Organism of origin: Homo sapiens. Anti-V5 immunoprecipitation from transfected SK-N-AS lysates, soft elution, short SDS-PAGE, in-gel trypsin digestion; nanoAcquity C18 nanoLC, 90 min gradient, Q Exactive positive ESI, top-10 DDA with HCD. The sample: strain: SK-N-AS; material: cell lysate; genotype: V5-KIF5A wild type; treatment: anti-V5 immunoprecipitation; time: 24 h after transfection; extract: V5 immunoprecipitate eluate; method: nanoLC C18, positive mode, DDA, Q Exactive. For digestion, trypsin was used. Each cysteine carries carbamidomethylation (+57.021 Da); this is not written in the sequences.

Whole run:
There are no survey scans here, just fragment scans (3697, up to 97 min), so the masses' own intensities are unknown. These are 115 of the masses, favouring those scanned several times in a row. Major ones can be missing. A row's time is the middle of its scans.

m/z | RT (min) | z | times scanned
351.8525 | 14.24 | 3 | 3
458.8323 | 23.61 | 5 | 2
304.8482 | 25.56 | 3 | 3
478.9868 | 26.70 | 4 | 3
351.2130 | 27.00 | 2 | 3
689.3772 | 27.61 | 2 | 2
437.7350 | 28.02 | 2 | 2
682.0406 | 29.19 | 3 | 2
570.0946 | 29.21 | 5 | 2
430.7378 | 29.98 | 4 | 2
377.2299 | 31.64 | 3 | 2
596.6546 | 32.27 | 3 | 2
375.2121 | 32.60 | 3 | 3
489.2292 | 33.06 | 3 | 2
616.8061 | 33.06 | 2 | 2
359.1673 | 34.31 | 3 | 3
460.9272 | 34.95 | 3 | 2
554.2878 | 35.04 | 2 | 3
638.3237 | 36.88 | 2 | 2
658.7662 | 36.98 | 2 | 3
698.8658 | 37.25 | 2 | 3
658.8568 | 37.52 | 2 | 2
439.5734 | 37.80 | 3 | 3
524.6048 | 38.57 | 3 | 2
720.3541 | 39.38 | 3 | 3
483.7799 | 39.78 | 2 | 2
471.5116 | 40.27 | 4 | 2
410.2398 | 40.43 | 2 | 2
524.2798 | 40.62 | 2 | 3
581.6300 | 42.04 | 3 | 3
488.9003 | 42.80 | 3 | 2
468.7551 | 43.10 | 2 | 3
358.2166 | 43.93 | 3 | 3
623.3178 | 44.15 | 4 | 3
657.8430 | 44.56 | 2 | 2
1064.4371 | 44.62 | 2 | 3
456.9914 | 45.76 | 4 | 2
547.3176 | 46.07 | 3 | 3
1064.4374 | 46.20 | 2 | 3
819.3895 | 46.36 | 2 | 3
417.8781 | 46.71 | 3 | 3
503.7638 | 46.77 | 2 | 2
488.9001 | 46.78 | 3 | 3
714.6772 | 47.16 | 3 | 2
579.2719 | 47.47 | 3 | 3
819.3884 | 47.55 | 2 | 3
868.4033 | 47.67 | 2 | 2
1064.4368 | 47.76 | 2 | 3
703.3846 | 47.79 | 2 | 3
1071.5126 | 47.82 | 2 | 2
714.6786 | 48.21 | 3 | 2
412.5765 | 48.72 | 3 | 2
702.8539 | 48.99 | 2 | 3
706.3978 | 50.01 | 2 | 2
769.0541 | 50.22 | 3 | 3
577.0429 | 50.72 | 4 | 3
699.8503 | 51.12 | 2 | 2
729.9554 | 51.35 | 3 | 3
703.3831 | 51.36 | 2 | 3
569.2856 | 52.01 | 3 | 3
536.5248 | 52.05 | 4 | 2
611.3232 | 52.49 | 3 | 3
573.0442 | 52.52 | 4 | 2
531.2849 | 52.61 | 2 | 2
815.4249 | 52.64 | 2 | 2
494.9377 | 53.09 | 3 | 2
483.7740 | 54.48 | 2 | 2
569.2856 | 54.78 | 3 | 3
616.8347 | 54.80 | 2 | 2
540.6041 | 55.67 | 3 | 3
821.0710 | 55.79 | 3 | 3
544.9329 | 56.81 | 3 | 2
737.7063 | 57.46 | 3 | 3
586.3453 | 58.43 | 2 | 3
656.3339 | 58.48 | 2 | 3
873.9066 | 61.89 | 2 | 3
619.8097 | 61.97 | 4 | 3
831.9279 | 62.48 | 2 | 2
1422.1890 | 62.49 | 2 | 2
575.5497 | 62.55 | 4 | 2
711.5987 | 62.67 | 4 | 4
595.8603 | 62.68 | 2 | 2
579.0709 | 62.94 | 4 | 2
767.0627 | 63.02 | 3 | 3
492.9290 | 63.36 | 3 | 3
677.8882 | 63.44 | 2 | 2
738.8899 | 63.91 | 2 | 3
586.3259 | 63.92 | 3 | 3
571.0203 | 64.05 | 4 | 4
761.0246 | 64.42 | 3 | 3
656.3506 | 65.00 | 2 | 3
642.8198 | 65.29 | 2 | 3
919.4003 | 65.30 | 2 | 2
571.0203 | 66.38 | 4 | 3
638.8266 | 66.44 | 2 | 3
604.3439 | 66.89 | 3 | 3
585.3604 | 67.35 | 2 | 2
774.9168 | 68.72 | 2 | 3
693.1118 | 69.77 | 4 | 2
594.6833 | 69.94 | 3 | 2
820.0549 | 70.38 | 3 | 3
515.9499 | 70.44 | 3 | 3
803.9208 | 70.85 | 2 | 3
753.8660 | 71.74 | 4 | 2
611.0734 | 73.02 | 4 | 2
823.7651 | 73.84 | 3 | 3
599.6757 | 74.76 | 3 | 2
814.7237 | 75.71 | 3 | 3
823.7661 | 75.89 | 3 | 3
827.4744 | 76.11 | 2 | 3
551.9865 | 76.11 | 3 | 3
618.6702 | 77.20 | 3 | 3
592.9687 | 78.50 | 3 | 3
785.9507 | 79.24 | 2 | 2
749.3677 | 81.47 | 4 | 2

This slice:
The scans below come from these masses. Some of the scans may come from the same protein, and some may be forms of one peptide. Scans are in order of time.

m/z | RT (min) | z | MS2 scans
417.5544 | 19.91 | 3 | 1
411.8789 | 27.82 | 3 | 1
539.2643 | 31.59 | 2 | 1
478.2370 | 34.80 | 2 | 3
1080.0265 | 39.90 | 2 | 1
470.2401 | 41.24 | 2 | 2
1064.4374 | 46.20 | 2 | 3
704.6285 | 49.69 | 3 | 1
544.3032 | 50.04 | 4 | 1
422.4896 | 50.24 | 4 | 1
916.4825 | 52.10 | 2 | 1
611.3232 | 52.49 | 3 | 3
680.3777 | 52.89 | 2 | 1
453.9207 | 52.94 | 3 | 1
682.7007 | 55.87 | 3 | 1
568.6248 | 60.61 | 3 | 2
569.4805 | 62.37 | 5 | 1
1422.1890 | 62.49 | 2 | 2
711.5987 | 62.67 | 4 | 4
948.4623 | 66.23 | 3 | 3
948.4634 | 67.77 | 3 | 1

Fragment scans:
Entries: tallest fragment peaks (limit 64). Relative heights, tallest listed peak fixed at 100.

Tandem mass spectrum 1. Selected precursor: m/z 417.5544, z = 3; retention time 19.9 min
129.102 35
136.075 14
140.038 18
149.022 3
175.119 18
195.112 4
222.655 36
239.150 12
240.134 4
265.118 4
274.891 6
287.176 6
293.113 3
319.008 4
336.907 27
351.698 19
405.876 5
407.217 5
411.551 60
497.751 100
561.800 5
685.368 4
Annotated peaks: 175.119 y1; 222.655 y3(2+); 287.176 y4(2+); 351.698 y5(2+); 497.751 y7(2+); 561.800 y8(2+); 685.368 y5-NH3; 407.217 y6-H2O(2+); 239.150 b2-H2O; 240.134 b2-NH3; 411.551 precursor-H2O(3+); 265.118 internal YE-CO; 293.113 internal YE; 136.075 imm(Y)
Sequence: QKYEEEIRR
ID confidence: 99%
Other contenders: none close

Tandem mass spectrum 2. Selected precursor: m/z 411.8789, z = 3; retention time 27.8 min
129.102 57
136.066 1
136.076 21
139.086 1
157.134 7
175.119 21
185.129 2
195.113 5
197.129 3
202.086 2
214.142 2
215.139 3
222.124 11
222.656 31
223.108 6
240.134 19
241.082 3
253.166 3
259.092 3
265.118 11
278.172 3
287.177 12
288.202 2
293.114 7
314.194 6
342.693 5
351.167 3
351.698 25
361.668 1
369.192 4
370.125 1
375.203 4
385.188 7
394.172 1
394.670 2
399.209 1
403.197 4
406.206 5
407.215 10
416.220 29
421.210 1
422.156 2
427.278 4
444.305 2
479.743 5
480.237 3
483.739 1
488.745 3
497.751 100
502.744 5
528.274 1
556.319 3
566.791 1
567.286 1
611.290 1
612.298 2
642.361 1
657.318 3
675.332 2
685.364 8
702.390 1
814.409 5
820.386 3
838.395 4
Against scan 1, this peptide measures about 17.03 Da lighter. Recurring here: scan 1's y1, y3(2+), y4(2+), y5(2+) and y7(2+).
Annotated peaks: 175.119 y1; 444.305 y3; 222.656 y3(2+); 287.177 y4(2+); 702.390 y5; 351.698 y5(2+); 416.220 y6(2+); 497.751 y7(2+); 240.134 b2; 403.197 b3; 314.194 y2-NH3; 427.278 y3-NH3; 214.142 y3-NH3(2+); 556.319 y4-NH3; 278.172 y4-H2O(2+); 685.364 y5-NH3; 342.693 y5-H2O(2+); 814.409 y6-NH3; 407.215 y6-H2O(2+); 488.745 y7-H2O(2+); 222.124 b2-H2O; 223.108 b2-NH3; 385.188 b3-H2O; 375.203 a3; 406.206 precursor-NH3(3+); 241.082 internal EE-H2O; 259.092 internal EE; 265.118 internal YE-CO; 293.114 internal YE; 421.210 internal KYE; 422.156 internal YEE; 528.274 internal EEIR; 136.076 imm(Y)
Sequence: (pyro)-QKYEEEIRR
ID confidence: 99%
Other contenders: none close

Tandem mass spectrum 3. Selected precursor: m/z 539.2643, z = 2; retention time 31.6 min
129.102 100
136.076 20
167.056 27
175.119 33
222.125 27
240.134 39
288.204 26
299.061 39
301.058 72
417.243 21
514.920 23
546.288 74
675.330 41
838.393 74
Relative to scan 2, the neutral mass is about 156.10 Da lighter. Shared peaks include scan 2's b2 and y1. Moved by the same mass: that scan's y3 to 288.204 (y2 here), y5 to 546.288 (y4 here).
Annotated peaks: 175.119 y1; 288.204 y2; 417.243 y3; 546.288 y4; 675.330 y5; 838.393 y6; 240.134 b2; 222.125 b2-H2O; 136.076 imm(Y)
Sequence: (pyro)-QKYEEEIR
ID confidence: 99%
Other contenders: none close

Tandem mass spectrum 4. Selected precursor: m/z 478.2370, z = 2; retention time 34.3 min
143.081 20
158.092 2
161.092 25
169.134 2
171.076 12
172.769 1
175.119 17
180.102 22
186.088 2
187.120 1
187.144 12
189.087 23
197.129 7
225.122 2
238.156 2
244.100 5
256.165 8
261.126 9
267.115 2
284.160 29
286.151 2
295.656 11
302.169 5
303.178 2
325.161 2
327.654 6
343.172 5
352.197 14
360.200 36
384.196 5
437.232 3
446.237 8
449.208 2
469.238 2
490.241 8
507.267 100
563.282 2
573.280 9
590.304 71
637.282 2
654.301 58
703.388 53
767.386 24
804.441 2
Annotated peaks: 175.119 y1; 303.178 y2; 360.200 y3; 507.267 y4; 654.301 y5; 327.654 y5(2+); 767.386 y6; 384.196 y6(2+); 189.087 b2; 302.169 b3; 449.208 b4; 158.092 y1-NH3; 286.151 y2-NH3; 343.172 y3-NH3; 490.241 y4-NH3; 590.304 y5-CH4SO; 295.656 y5-CH4SO(2+); 703.388 y6-CH4SO; 352.197 y6-CH4SO(2+); 804.441 y7-CH4SO; 171.076 b2-H2O; 284.160 b3-H2O; 161.092 a2; 446.237 precursor-CH4SO(2+); 186.088 internal GQ; 261.126 internal LM(ox)
Sequence: STLM(ox)FGQR
ID confidence: 99%
Other contenders: none close

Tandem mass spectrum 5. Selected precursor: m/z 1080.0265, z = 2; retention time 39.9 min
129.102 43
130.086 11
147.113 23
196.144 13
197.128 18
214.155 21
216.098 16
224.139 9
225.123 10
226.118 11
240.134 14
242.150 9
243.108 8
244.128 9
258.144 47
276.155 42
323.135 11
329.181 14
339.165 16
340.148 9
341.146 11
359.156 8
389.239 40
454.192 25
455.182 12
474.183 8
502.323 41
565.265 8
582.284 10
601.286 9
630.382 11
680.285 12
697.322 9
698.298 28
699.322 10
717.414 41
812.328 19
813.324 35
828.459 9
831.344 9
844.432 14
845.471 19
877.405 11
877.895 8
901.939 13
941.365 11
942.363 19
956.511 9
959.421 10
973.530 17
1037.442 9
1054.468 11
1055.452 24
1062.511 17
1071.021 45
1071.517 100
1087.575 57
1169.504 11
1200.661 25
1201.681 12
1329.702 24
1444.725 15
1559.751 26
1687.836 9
Annotated peaks: 147.113 y1; 276.155 y2; 389.239 y3; 502.323 y4; 630.382 y5; 717.414 y6; 845.471 y7; 973.530 y8; 1087.575 y9; 1200.661 y10; 1329.702 y11; 1444.725 y12; 1559.751 y13; 1687.836 y14; 844.432 y14(2+); 901.939 y15(2+); 242.150 b2; 129.102 y1-H2O; 130.086 y1-NH3; 258.144 y2-H2O; 956.511 y8-NH3; 224.139 b2-H2O; 225.123 b2-NH3; 339.165 b3-H2O; 340.148 b3-NH3; 454.192 b4-H2O; 582.284 b5-H2O; 698.298 b6-NH3; 813.324 b7-NH3; 942.363 b8-NH3; 1054.468 b9-H2O; 1055.452 b9-NH3; 1169.504 b10-NH3; 877.405 b15-NH3(2+); 214.155 a2; 329.181 a3; 1071.021 precursor-H2O(2+); 1071.517 precursor-NH3(2+); 216.098 internal QS; 243.108 internal NQ; 244.128 internal DK; 359.156 internal DDK; 474.183 internal DDKD
Sequence: QLDDKDDEINQQSQLIEK
ID confidence: 99%
Other contenders: none close

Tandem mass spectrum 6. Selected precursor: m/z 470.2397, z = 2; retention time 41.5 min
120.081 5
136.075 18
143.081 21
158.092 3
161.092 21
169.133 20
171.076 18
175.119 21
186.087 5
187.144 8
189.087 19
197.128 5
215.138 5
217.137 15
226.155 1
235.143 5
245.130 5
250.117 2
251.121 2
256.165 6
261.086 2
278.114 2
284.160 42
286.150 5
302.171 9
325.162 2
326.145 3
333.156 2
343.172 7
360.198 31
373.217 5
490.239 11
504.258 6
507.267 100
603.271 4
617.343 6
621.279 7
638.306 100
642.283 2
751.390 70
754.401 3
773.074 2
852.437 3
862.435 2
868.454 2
Against scan 4, the neutral mass is about 15.99 Da lighter. Shared peaks include that scan's b2, b3, y1, y3 and y4. Shifted by that mass: that scan's y5 to 638.306, y6 to 751.390.
Annotated peaks: 175.119 y1; 360.198 y3; 507.267 y4; 638.306 y5; 751.390 y6; 852.437 y7; 189.087 b2; 302.171 b3; 158.092 y1-NH3; 286.150 y2-NH3; 343.172 y3-NH3; 490.239 y4-NH3; 621.279 y5-NH3; 171.076 b2-H2O; 284.160 b3-H2O; 161.092 a2; 186.087 internal GQ; 187.144 internal TL-CO; 197.128 internal TL-H2O; 215.138 internal TL; 217.137 internal LM-CO; 245.130 internal LM; 333.156 internal FGQ; 120.081 imm(F)
Sequence: STLMFGQR
ID confidence: 99%
Other contenders: none close

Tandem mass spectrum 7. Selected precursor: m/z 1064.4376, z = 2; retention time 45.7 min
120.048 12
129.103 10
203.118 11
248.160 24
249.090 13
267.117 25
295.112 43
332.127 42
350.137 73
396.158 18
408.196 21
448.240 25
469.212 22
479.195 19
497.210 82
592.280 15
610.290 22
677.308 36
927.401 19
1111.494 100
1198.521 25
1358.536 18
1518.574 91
Annotated peaks: 248.160 y2; 448.240 y4; 677.308 y6; 927.401 y8; 1111.494 y10; 1198.521 y11; 1358.536 y12; 1518.574 y13; 350.137 b3; 497.210 b4; 610.290 b5; 129.103 y1-H2O; 332.127 b3-H2O; 479.195 b4-H2O; 592.280 b5-H2O; 469.212 a4; 249.090 internal TM(ox); 267.117 internal M(ox)F-CO; 295.112 internal M(ox)F; 396.158 internal TM(ox)F; 408.196 internal M(ox)FI
Sequence: TTM(ox)FICCSPSSYNDAETK
ID confidence: 99%
Other contenders: none close

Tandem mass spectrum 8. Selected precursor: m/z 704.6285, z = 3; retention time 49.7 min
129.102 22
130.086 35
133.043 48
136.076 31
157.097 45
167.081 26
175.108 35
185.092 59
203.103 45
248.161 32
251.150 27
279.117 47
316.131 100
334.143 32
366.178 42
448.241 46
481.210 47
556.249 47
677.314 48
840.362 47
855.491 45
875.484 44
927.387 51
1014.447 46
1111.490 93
Compared with scan 7, this peptide measures about 16.00 Da lighter. Shared peaks include that scan's y2, y4, y6 and y10. Moved by the same mass: that scan's b3 to 334.143, b4 to 481.210.
Annotated peaks: 248.161 y2; 448.241 y4; 677.314 y6; 1014.447 y9; 1111.490 y10; 556.249 y10(2+); 203.103 b2; 334.143 b3; 481.210 b4; 129.102 y1-H2O; 130.086 y1-NH3; 185.092 b2-H2O; 316.131 b3-H2O; 175.108 a2; 279.117 internal MF; 133.043 imm(C(cam)); 136.076 imm(Y)
Sequence: TTMFICCSPSSYNDAETK
ID confidence: 99%
Other contenders: none close

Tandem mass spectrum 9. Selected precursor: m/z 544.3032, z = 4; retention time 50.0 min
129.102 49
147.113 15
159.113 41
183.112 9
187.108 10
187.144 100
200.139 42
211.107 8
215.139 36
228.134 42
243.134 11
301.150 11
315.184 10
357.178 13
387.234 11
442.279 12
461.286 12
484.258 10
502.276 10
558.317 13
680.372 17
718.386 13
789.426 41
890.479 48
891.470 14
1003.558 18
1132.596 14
Annotated peaks: 147.113 y1; 461.286 y3; 718.386 y5; 789.426 y6; 890.479 y7; 1003.558 y8; 502.276 y8(2+); 1132.596 y9; 680.372 y11(2+); 215.139 b2; 558.317 b5; 315.184 b6(2+); 129.102 y1-H2O; 187.144 a2; 159.113 internal SV-CO; 187.108 internal SV; 200.139 internal NL-CO; 228.134 internal NL; 243.134 internal LE; 301.150 internal SVN; 357.178 internal NLE
Sequence: TIKNTASVNLELTAEQWKK
ID confidence: 99%
Other contenders: none close

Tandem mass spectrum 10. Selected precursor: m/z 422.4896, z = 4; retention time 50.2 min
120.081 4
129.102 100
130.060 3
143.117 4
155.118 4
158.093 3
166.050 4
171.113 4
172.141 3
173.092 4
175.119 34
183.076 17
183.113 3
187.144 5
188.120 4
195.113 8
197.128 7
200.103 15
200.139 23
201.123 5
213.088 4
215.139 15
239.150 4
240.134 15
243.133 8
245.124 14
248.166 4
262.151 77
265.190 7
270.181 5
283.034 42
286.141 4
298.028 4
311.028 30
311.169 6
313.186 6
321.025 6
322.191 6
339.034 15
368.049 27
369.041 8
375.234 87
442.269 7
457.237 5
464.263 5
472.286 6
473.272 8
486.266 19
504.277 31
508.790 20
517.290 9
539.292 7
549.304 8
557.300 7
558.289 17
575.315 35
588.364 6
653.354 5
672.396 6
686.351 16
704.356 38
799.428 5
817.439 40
Annotated peaks: 175.119 y1; 262.151 y2; 375.234 y3; 188.120 y3(2+); 504.277 y4; 575.315 y5; 704.356 y6; 817.439 y7; 473.272 y8(2+); 508.790 y9(2+); 200.103 b2; 457.237 b4; 558.289 b5; 158.093 y1-NH3; 245.124 y2-NH3; 486.266 y4-H2O; 557.300 y5-H2O; 686.351 y6-H2O; 799.428 y7-H2O; 464.263 y8-H2O(2+); 183.076 b2-NH3; 311.169 b3-NH3; 183.113 internal LS-H2O; 187.144 internal TI-CO; 197.128 internal TI-H2O; 200.139 internal AK; 201.123 internal LS; 215.139 internal TI; 243.133 internal LE; 442.269 internal AKLE
Sequence: AQKETIAKLEAELSR
ID confidence: 99%
Other contenders: none close

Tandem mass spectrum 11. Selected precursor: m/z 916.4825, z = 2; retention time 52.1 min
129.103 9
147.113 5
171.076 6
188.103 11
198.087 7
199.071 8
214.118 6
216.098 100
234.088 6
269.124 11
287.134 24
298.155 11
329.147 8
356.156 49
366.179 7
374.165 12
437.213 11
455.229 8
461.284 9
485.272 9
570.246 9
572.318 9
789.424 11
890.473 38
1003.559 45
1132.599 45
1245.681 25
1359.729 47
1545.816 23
Against scan 9, the neutral mass is about 342.23 Da lighter. Shared peaks include scan 9's y1, y3, y6, y7, y8 and y9.
Annotated peaks: 147.113 y1; 461.284 y3; 789.424 y6; 890.473 y7; 1003.559 y8; 1132.599 y9; 1245.681 y10; 1359.729 y11; 1545.816 y13; 216.098 b2; 287.134 b3; 374.165 b4; 129.103 y1-H2O; 572.318 y4-NH3; 198.087 b2-H2O; 199.071 b2-NH3; 269.124 b3-H2O; 356.156 b4-H2O; 455.229 b5-H2O; 570.246 b6-NH3; 188.103 a2; 214.118 internal VN; 329.147 internal AEQ
Sequence: NTASVNLELTAEQWKK
ID confidence: 99%
Other contenders: none close

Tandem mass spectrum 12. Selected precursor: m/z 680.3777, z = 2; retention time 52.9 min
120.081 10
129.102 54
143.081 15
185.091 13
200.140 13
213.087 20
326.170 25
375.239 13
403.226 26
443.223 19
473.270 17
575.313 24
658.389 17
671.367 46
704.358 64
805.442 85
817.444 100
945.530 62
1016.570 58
Compared with scan 10, this peptide measures about 327.19 Da lighter. Recurring here: scan 10's y3, y5, y6, y7 and y8(2+).
Annotated peaks: 375.239 y3; 575.313 y5; 704.358 y6; 817.444 y7; 945.530 y8; 473.270 y8(2+); 1016.570 y9; 213.087 b2-H2O; 326.170 b3-H2O; 671.367 precursor-H2O(2+); 200.140 internal AK
Sequence: ETIAKLEAELSR
ID confidence: 99%
Other contenders: none close

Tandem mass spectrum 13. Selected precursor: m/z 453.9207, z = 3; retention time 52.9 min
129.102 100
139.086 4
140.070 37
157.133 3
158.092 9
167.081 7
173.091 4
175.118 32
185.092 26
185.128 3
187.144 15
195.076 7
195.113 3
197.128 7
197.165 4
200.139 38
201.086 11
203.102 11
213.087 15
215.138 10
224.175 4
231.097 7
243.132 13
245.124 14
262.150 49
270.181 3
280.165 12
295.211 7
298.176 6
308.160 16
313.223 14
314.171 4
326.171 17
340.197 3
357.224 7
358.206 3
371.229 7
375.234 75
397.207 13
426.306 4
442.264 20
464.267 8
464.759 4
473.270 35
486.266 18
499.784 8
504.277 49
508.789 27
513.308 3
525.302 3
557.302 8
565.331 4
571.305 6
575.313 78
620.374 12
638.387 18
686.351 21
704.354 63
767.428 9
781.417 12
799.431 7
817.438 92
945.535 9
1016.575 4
Same neutral mass as scan 12, at another charge and at about the same time. Recurring here: scan 12's y3, y5, y6, y7, y8, y8(2+) and y9.
Annotated peaks: 175.118 y1; 262.150 y2; 375.234 y3; 504.277 y4; 575.313 y5; 704.354 y6; 817.438 y7; 945.535 y8; 473.270 y8(2+); 1016.575 y9; 508.789 y9(2+); 565.331 y10(2+); 231.097 b2; 158.092 y1-NH3; 245.124 y2-NH3; 357.224 y3-H2O; 358.206 y3-NH3; 486.266 y4-H2O; 557.302 y5-H2O; 686.351 y6-H2O; 799.431 y7-H2O; 464.267 y8-H2O(2+); 464.759 y8-NH3(2+); 499.784 y9-H2O(2+); 213.087 b2-H2O; 326.171 b3-H2O; 397.207 b4-H2O; 525.302 b5-H2O; 638.387 b6-H2O; 767.428 b7-H2O; 203.102 a2; 157.133 internal IA-CO; 173.091 internal EA-CO; 185.128 internal IA; 187.144 internal TI-CO; 197.128 internal TI-H2O; 200.139 internal AK; 201.086 internal EA; 215.138 internal TI; 243.132 internal LE; 313.223 internal IAK; 314.171 internal LEA; 371.229 internal KLE; 426.306 internal IAKL; 442.264 internal AKLE
Sequence: ETIAKLEAELSR
ID confidence: 99%
Other contenders: none close

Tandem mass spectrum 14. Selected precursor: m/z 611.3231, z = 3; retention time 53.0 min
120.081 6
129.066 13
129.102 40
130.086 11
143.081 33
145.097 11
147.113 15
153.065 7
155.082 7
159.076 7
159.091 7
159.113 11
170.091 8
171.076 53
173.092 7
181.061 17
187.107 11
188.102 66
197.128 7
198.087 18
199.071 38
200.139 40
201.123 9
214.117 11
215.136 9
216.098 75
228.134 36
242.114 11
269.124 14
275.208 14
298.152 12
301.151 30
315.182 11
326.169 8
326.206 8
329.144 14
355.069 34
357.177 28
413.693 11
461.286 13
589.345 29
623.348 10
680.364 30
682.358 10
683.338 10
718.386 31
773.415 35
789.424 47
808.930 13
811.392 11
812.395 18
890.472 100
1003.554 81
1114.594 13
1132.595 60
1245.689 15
Same neutral mass as scan 11, in a different charge state. The peaks in common include that scan's b2, y1, y3, y6, y7, y8, y9 and y10.
Annotated peaks: 147.113 y1; 275.208 y2; 461.286 y3; 589.345 y4; 718.386 y5; 789.424 y6; 890.472 y7; 1003.554 y8; 1132.595 y9; 1245.689 y10; 623.348 y10(2+); 680.364 y11(2+); 773.415 y13(2+); 808.930 y14(2+); 216.098 b2; 129.102 y1-H2O; 130.086 y1-NH3; 198.087 b2-H2O; 199.071 b2-NH3; 269.124 b3-H2O; 682.358 b7-H2O; 683.338 b7-NH3; 811.392 b8-H2O; 188.102 a2; 145.097 internal TA-CO; 155.082 internal TA-H2O; 159.076 internal AS; 159.113 internal SV-CO; 173.092 internal TA; 187.107 internal SV; 197.128 internal LT-H2O; 200.139 internal NL-CO; 214.117 internal VN; 215.136 internal LT; 228.134 internal NL; 301.151 internal SVN; 315.182 internal WK; 329.144 internal AEQ; 357.177 internal NLE; 159.091 imm(W)
Sequence: NTASVNLELTAEQWKK
ID confidence: 99%
Other contenders: none close

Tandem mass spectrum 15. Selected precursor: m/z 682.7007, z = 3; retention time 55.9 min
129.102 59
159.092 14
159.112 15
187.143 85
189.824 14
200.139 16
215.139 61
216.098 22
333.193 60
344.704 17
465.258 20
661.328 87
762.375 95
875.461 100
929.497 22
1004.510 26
Compared with scan 9, the neutral mass is about 128.10 Da lighter. Recurring here: that scan's b2. Moved by the same mass: scan 9's y6 to 661.328 (y5 here), y7 to 762.375 (y6 here), y8 to 875.461 (y7 here), y9 to 1004.510 (y8 here).
Annotated peaks: 333.193 y2; 661.328 y5; 762.375 y6; 875.461 y7; 1004.510 y8; 215.139 b2; 929.497 b9; 465.258 b9(2+); 129.102 y1-H2O; 187.143 a2; 216.098 internal NT; 159.092 imm(W)
Sequence: TIKNTASVNLELTAEQWK
ID confidence: 90%
Other contenders: none close

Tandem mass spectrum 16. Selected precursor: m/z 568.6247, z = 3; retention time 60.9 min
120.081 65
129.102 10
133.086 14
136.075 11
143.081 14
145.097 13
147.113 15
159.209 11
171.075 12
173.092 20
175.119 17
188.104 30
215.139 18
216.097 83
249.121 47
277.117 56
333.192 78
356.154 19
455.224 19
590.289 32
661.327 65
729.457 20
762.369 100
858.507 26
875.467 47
Compared with scan 14, the neutral mass is about 128.10 Da lighter. Recurring here: scan 14's b2 and y1. Shifted by that mass: that scan's y3 to 333.192 (y2 here), y5 to 590.289 (y4 here), y6 to 661.327 (y5 here), y7 to 762.369 (y6 here), y8 to 875.467 (y7 here).
Annotated peaks: 147.113 y1; 333.192 y2; 590.289 y4; 661.327 y5; 762.369 y6; 875.467 y7; 216.097 b2; 129.102 y1-H2O; 356.154 b4-H2O; 455.224 b5-H2O; 188.104 a2; 145.097 internal TA-CO; 173.092 internal TA; 215.139 internal LT
Sequence: NTASVNLELTAEQWK
ID confidence: 99%
Other contenders: none close

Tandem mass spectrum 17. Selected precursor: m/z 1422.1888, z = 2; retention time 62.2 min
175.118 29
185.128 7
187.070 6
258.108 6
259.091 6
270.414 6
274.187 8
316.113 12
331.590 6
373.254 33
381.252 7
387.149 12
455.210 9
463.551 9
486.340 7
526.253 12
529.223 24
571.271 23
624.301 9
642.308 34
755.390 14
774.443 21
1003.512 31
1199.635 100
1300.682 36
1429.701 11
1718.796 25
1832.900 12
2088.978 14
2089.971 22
Annotated peaks: 175.118 y1; 274.187 y2; 373.254 y3; 486.340 y4; 774.443 y7; 1003.512 y9; 1199.635 y11; 1300.682 y12; 1718.796 y15; 2088.978 y19; 185.128 b2; 571.271 b6; 642.308 b7; 755.390 b8; 624.301 b7-H2O; 187.070 internal GE; 258.108 internal AGE; 259.091 internal EE; 316.113 internal GEE; 387.149 internal AGEE; 2089.971 y19 M+1
Sequence: LAGEEAALGAELCEETPVNDNSSIVVR
ID confidence: 99%
Other contenders: none close

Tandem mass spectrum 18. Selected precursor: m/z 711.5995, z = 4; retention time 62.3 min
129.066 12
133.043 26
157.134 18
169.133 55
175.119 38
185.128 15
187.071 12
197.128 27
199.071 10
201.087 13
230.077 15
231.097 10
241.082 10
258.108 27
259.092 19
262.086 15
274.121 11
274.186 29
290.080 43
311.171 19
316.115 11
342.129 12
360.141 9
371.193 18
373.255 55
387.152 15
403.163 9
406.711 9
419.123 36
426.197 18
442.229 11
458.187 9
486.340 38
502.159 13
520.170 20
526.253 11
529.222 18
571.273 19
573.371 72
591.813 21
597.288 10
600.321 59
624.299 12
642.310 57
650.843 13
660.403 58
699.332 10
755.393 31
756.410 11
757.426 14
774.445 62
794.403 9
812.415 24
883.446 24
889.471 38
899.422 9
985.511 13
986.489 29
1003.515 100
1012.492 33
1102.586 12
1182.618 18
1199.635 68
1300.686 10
Same neutral mass as scan 17, at another charge and at about the same time. Recurring here: that scan's y1, y2, y3, y4, y7, y9, y11 and y12.
Annotated peaks: 175.119 y1; 274.186 y2; 373.255 y3; 486.340 y4; 573.371 y5; 660.403 y6; 774.445 y7; 889.471 y8; 1003.515 y9; 1102.586 y10; 1199.635 y11; 600.321 y11(2+); 1300.686 y12; 650.843 y12(2+); 185.128 b2; 371.193 b4; 571.273 b6; 642.310 b7; 755.393 b8; 812.415 b9; 883.446 b10; 1012.492 b11; 757.426 y7-NH3; 985.511 y9-H2O; 986.489 y9-NH3; 1182.618 y11-NH3; 591.813 y11-NH3(2+); 624.299 b7-H2O; 794.403 b9-H2O; 157.134 a2; 129.066 internal AG; 169.133 internal PV-CO; 187.071 internal GE; 197.128 internal PV; 201.087 internal EA; 230.077 internal ND; 231.097 internal ET; 241.082 internal EE-H2O; 258.108 internal AGE; 259.092 internal EE; 262.086 internal CE-CO; 274.121 internal LC; 290.080 internal CE; 311.171 internal PVN; 316.115 internal GEE; 342.129 internal EET-H2O; 360.141 internal EET; 387.152 internal AGEE; 403.163 internal ELC; 419.123 internal CEE; 426.197 internal PVND; 520.170 internal CEET; 133.043 imm(C(cam))
Sequence: LAGEEAALGAELCEETPVNDNSSIVVR
ID confidence: 99%
Other contenders: none close

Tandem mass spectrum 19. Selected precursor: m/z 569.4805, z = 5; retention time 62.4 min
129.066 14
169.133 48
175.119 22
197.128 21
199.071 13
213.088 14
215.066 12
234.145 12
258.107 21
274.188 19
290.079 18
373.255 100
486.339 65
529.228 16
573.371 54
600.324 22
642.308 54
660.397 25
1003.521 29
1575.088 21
The same neutral mass as scan 18, in a different charge state and at about the same time. Shared peaks include that scan's y1, y2, y3, y4, y5, y6, y9 and y11(2+).
Annotated peaks: 175.119 y1; 274.188 y2; 373.255 y3; 486.339 y4; 573.371 y5; 660.397 y6; 1003.521 y9; 600.324 y11(2+); 642.308 b7; 129.066 internal AG; 169.133 internal PV-CO; 197.128 internal PV; 258.107 internal AGE; 290.079 internal CE
Sequence: LAGEEAALGAELCEETPVNDNSSIVVR
ID confidence: 90%
Other contenders: none close

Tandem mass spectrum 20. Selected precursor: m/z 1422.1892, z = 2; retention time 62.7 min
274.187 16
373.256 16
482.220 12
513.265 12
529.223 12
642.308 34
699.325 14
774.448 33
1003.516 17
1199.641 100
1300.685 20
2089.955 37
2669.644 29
The same precursor as scan 17. The peaks in common include that scan's b7, y2, y3, y7, y9, y11 and y12.
Annotated peaks: 274.187 y2; 373.256 y3; 774.448 y7; 1003.516 y9; 1199.641 y11; 1300.685 y12; 642.308 b7; 482.220 b5-H2O
Sequence: LAGEEAALGAELCEETPVNDNSSIVVR
ID confidence: 90%
Other contenders: none close

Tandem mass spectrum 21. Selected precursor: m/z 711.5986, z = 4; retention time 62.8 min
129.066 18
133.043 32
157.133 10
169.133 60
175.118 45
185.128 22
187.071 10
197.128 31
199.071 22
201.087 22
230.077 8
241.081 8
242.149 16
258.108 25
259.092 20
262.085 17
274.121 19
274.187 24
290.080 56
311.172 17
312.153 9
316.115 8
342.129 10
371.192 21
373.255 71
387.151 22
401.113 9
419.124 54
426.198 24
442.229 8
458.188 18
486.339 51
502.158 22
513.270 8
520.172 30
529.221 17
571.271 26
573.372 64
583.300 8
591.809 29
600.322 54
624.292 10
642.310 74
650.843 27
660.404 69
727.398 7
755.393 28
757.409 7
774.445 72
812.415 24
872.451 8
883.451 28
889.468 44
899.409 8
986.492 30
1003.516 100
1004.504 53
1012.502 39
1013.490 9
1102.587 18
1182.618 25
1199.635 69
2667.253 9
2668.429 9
Same neutral mass as scan 19, in a different charge state and at about the same time. Shared peaks include scan 19's y1, y2, y3, y4, y5, y6, y9 and y11(2+).
Annotated peaks: 175.118 y1; 274.187 y2; 373.255 y3; 486.339 y4; 573.372 y5; 660.404 y6; 774.445 y7; 889.468 y8; 1003.516 y9; 1102.587 y10; 1199.635 y11; 600.322 y11(2+); 650.843 y12(2+); 185.128 b2; 242.149 b3; 371.192 b4; 571.271 b6; 642.310 b7; 755.393 b8; 812.415 b9; 883.451 b10; 1012.502 b11; 872.451 y8-NH3; 986.492 y9-NH3; 1182.618 y11-NH3; 591.809 y11-NH3(2+); 624.292 b7-H2O; 157.133 a2; 727.398 a8; 129.066 internal AG; 169.133 internal PV-CO; 187.071 internal GE; 197.128 internal PV; 201.087 internal EA; 230.077 internal ND; 241.081 internal EE-H2O; 258.108 internal AGE; 259.092 internal EE; 262.085 internal CE-CO; 274.121 internal LC; 290.080 internal CE; 311.172 internal PVN; 316.115 internal GEE; 387.151 internal AGEE; 401.113 internal CEE-H2O; 419.124 internal CEE; 426.198 internal PVND; 520.172 internal CEET; 133.043 imm(C(cam))
Sequence: LAGEEAALGAELCEETPVNDNSSIVVR
ID confidence: 99%
Other contenders: none close

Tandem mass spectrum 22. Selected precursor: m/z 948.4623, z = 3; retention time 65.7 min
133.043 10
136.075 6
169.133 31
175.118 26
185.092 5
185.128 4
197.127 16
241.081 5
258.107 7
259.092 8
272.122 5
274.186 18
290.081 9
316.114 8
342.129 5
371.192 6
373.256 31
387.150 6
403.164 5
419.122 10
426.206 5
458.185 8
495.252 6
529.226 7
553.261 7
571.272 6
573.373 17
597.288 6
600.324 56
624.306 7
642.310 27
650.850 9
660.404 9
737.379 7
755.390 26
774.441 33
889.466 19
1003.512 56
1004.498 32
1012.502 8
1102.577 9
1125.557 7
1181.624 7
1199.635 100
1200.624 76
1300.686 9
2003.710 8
The same neutral mass as scan 21, at another charge, but 3 min later. The peaks in common include that scan's y6, y7, y8, y9, y10, y11, y11(2+) and y12(2+).
Annotated peaks: 175.118 y1; 274.186 y2; 373.256 y3; 573.373 y5; 660.404 y6; 774.441 y7; 889.466 y8; 1003.512 y9; 1102.577 y10; 1199.635 y11; 600.324 y11(2+); 1300.686 y12; 650.850 y12(2+); 185.128 b2; 371.192 b4; 571.272 b6; 642.310 b7; 755.390 b8; 1012.502 b11; 1181.624 y11-H2O; 553.261 b6-H2O; 624.306 b7-H2O; 737.379 b8-H2O; 169.133 internal PV-CO; 197.127 internal PV; 241.081 internal EE-H2O; 258.107 internal AGE; 259.092 internal EE; 272.122 internal EAA; 290.081 internal CE; 316.114 internal GEE; 387.150 internal AGEE; 403.164 internal ELC; 419.122 internal CEE; 133.043 imm(C(cam))
Sequence: LAGEEAALGAELCEETPVNDNSSIVVR
ID confidence: 99%
Other contenders: none close

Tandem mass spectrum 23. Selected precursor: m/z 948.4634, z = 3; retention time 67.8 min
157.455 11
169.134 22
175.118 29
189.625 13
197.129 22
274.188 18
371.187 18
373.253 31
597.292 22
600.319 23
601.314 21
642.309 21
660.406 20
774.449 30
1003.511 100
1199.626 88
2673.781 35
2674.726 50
Same neutral mass as scan 18, at another charge, but 5 min later. The peaks in common include scan 18's y1, y2, y3, y6, y7, y9, y11 and y11(2+).
Annotated peaks: 175.118 y1; 274.188 y2; 373.253 y3; 660.406 y6; 774.449 y7; 1003.511 y9; 1199.626 y11; 600.319 y11(2+); 371.187 b4; 642.309 b7; 169.134 internal PV-CO; 197.129 internal PV
Sequence: LAGEEAALGAELCEETPVNDNSSIVVR
ID confidence: 90%
Other contenders: none close

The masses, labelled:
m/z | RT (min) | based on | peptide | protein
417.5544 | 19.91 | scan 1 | QKYEEEIRR | KIF5A
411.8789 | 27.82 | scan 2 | (pyro)-QKYEEEIRR | KIF5A
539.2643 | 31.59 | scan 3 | (pyro)-QKYEEEIR | KIF5A
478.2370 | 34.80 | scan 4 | STLM(ox)FGQR | KIF5A (or a close relative)
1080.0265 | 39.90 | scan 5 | QLDDKDDEINQQSQLIEK | KIF5A
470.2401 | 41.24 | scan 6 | STLMFGQR | KIF5A (or a close relative)
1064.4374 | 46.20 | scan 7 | TTM(ox)FICCSPSSYNDAETK | KIF5A
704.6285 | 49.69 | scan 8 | TTMFICCSPSSYNDAETK | KIF5A
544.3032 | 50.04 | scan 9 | TIKNTASVNLELTAEQWKK | KIF5A
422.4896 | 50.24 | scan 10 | AQKETIAKLEAELSR | KIF5A
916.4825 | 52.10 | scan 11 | NTASVNLELTAEQWKK | KIF5A
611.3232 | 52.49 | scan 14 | NTASVNLELTAEQWKK | KIF5A
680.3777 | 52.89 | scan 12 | ETIAKLEAELSR | KIF5A
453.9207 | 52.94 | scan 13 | ETIAKLEAELSR | KIF5A
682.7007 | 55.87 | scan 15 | TIKNTASVNLELTAEQWK | KIF5A
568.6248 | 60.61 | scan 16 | NTASVNLELTAEQWK | KIF5A
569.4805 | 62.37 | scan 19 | LAGEEAALGAELCEETPVNDNSSIVVR | KIF5A
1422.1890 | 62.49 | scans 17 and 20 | LAGEEAALGAELCEETPVNDNSSIVVR | KIF5A
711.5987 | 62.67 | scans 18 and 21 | LAGEEAALGAELCEETPVNDNSSIVVR | KIF5A
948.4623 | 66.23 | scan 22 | LAGEEAALGAELCEETPVNDNSSIVVR | KIF5A
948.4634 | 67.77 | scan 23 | LAGEEAALGAELCEETPVNDNSSIVVR | KIF5A

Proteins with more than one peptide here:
- Scans 1, 2, 3, 4, 5, 6, 7, 8, 9, 10, 11, 12, 13, 14, 15, 16, 17, 18, 19, 20, 21, 22 and 23: 12 peptides of Kinesin heavy chain isoform 5A (KIF5A, Q12840). These scans cover residues 298-323, 326-344, 355-369, 382-408, 415-423 and 427-444 of its 1032 residues. 1 of the peptides could also come from a close relative.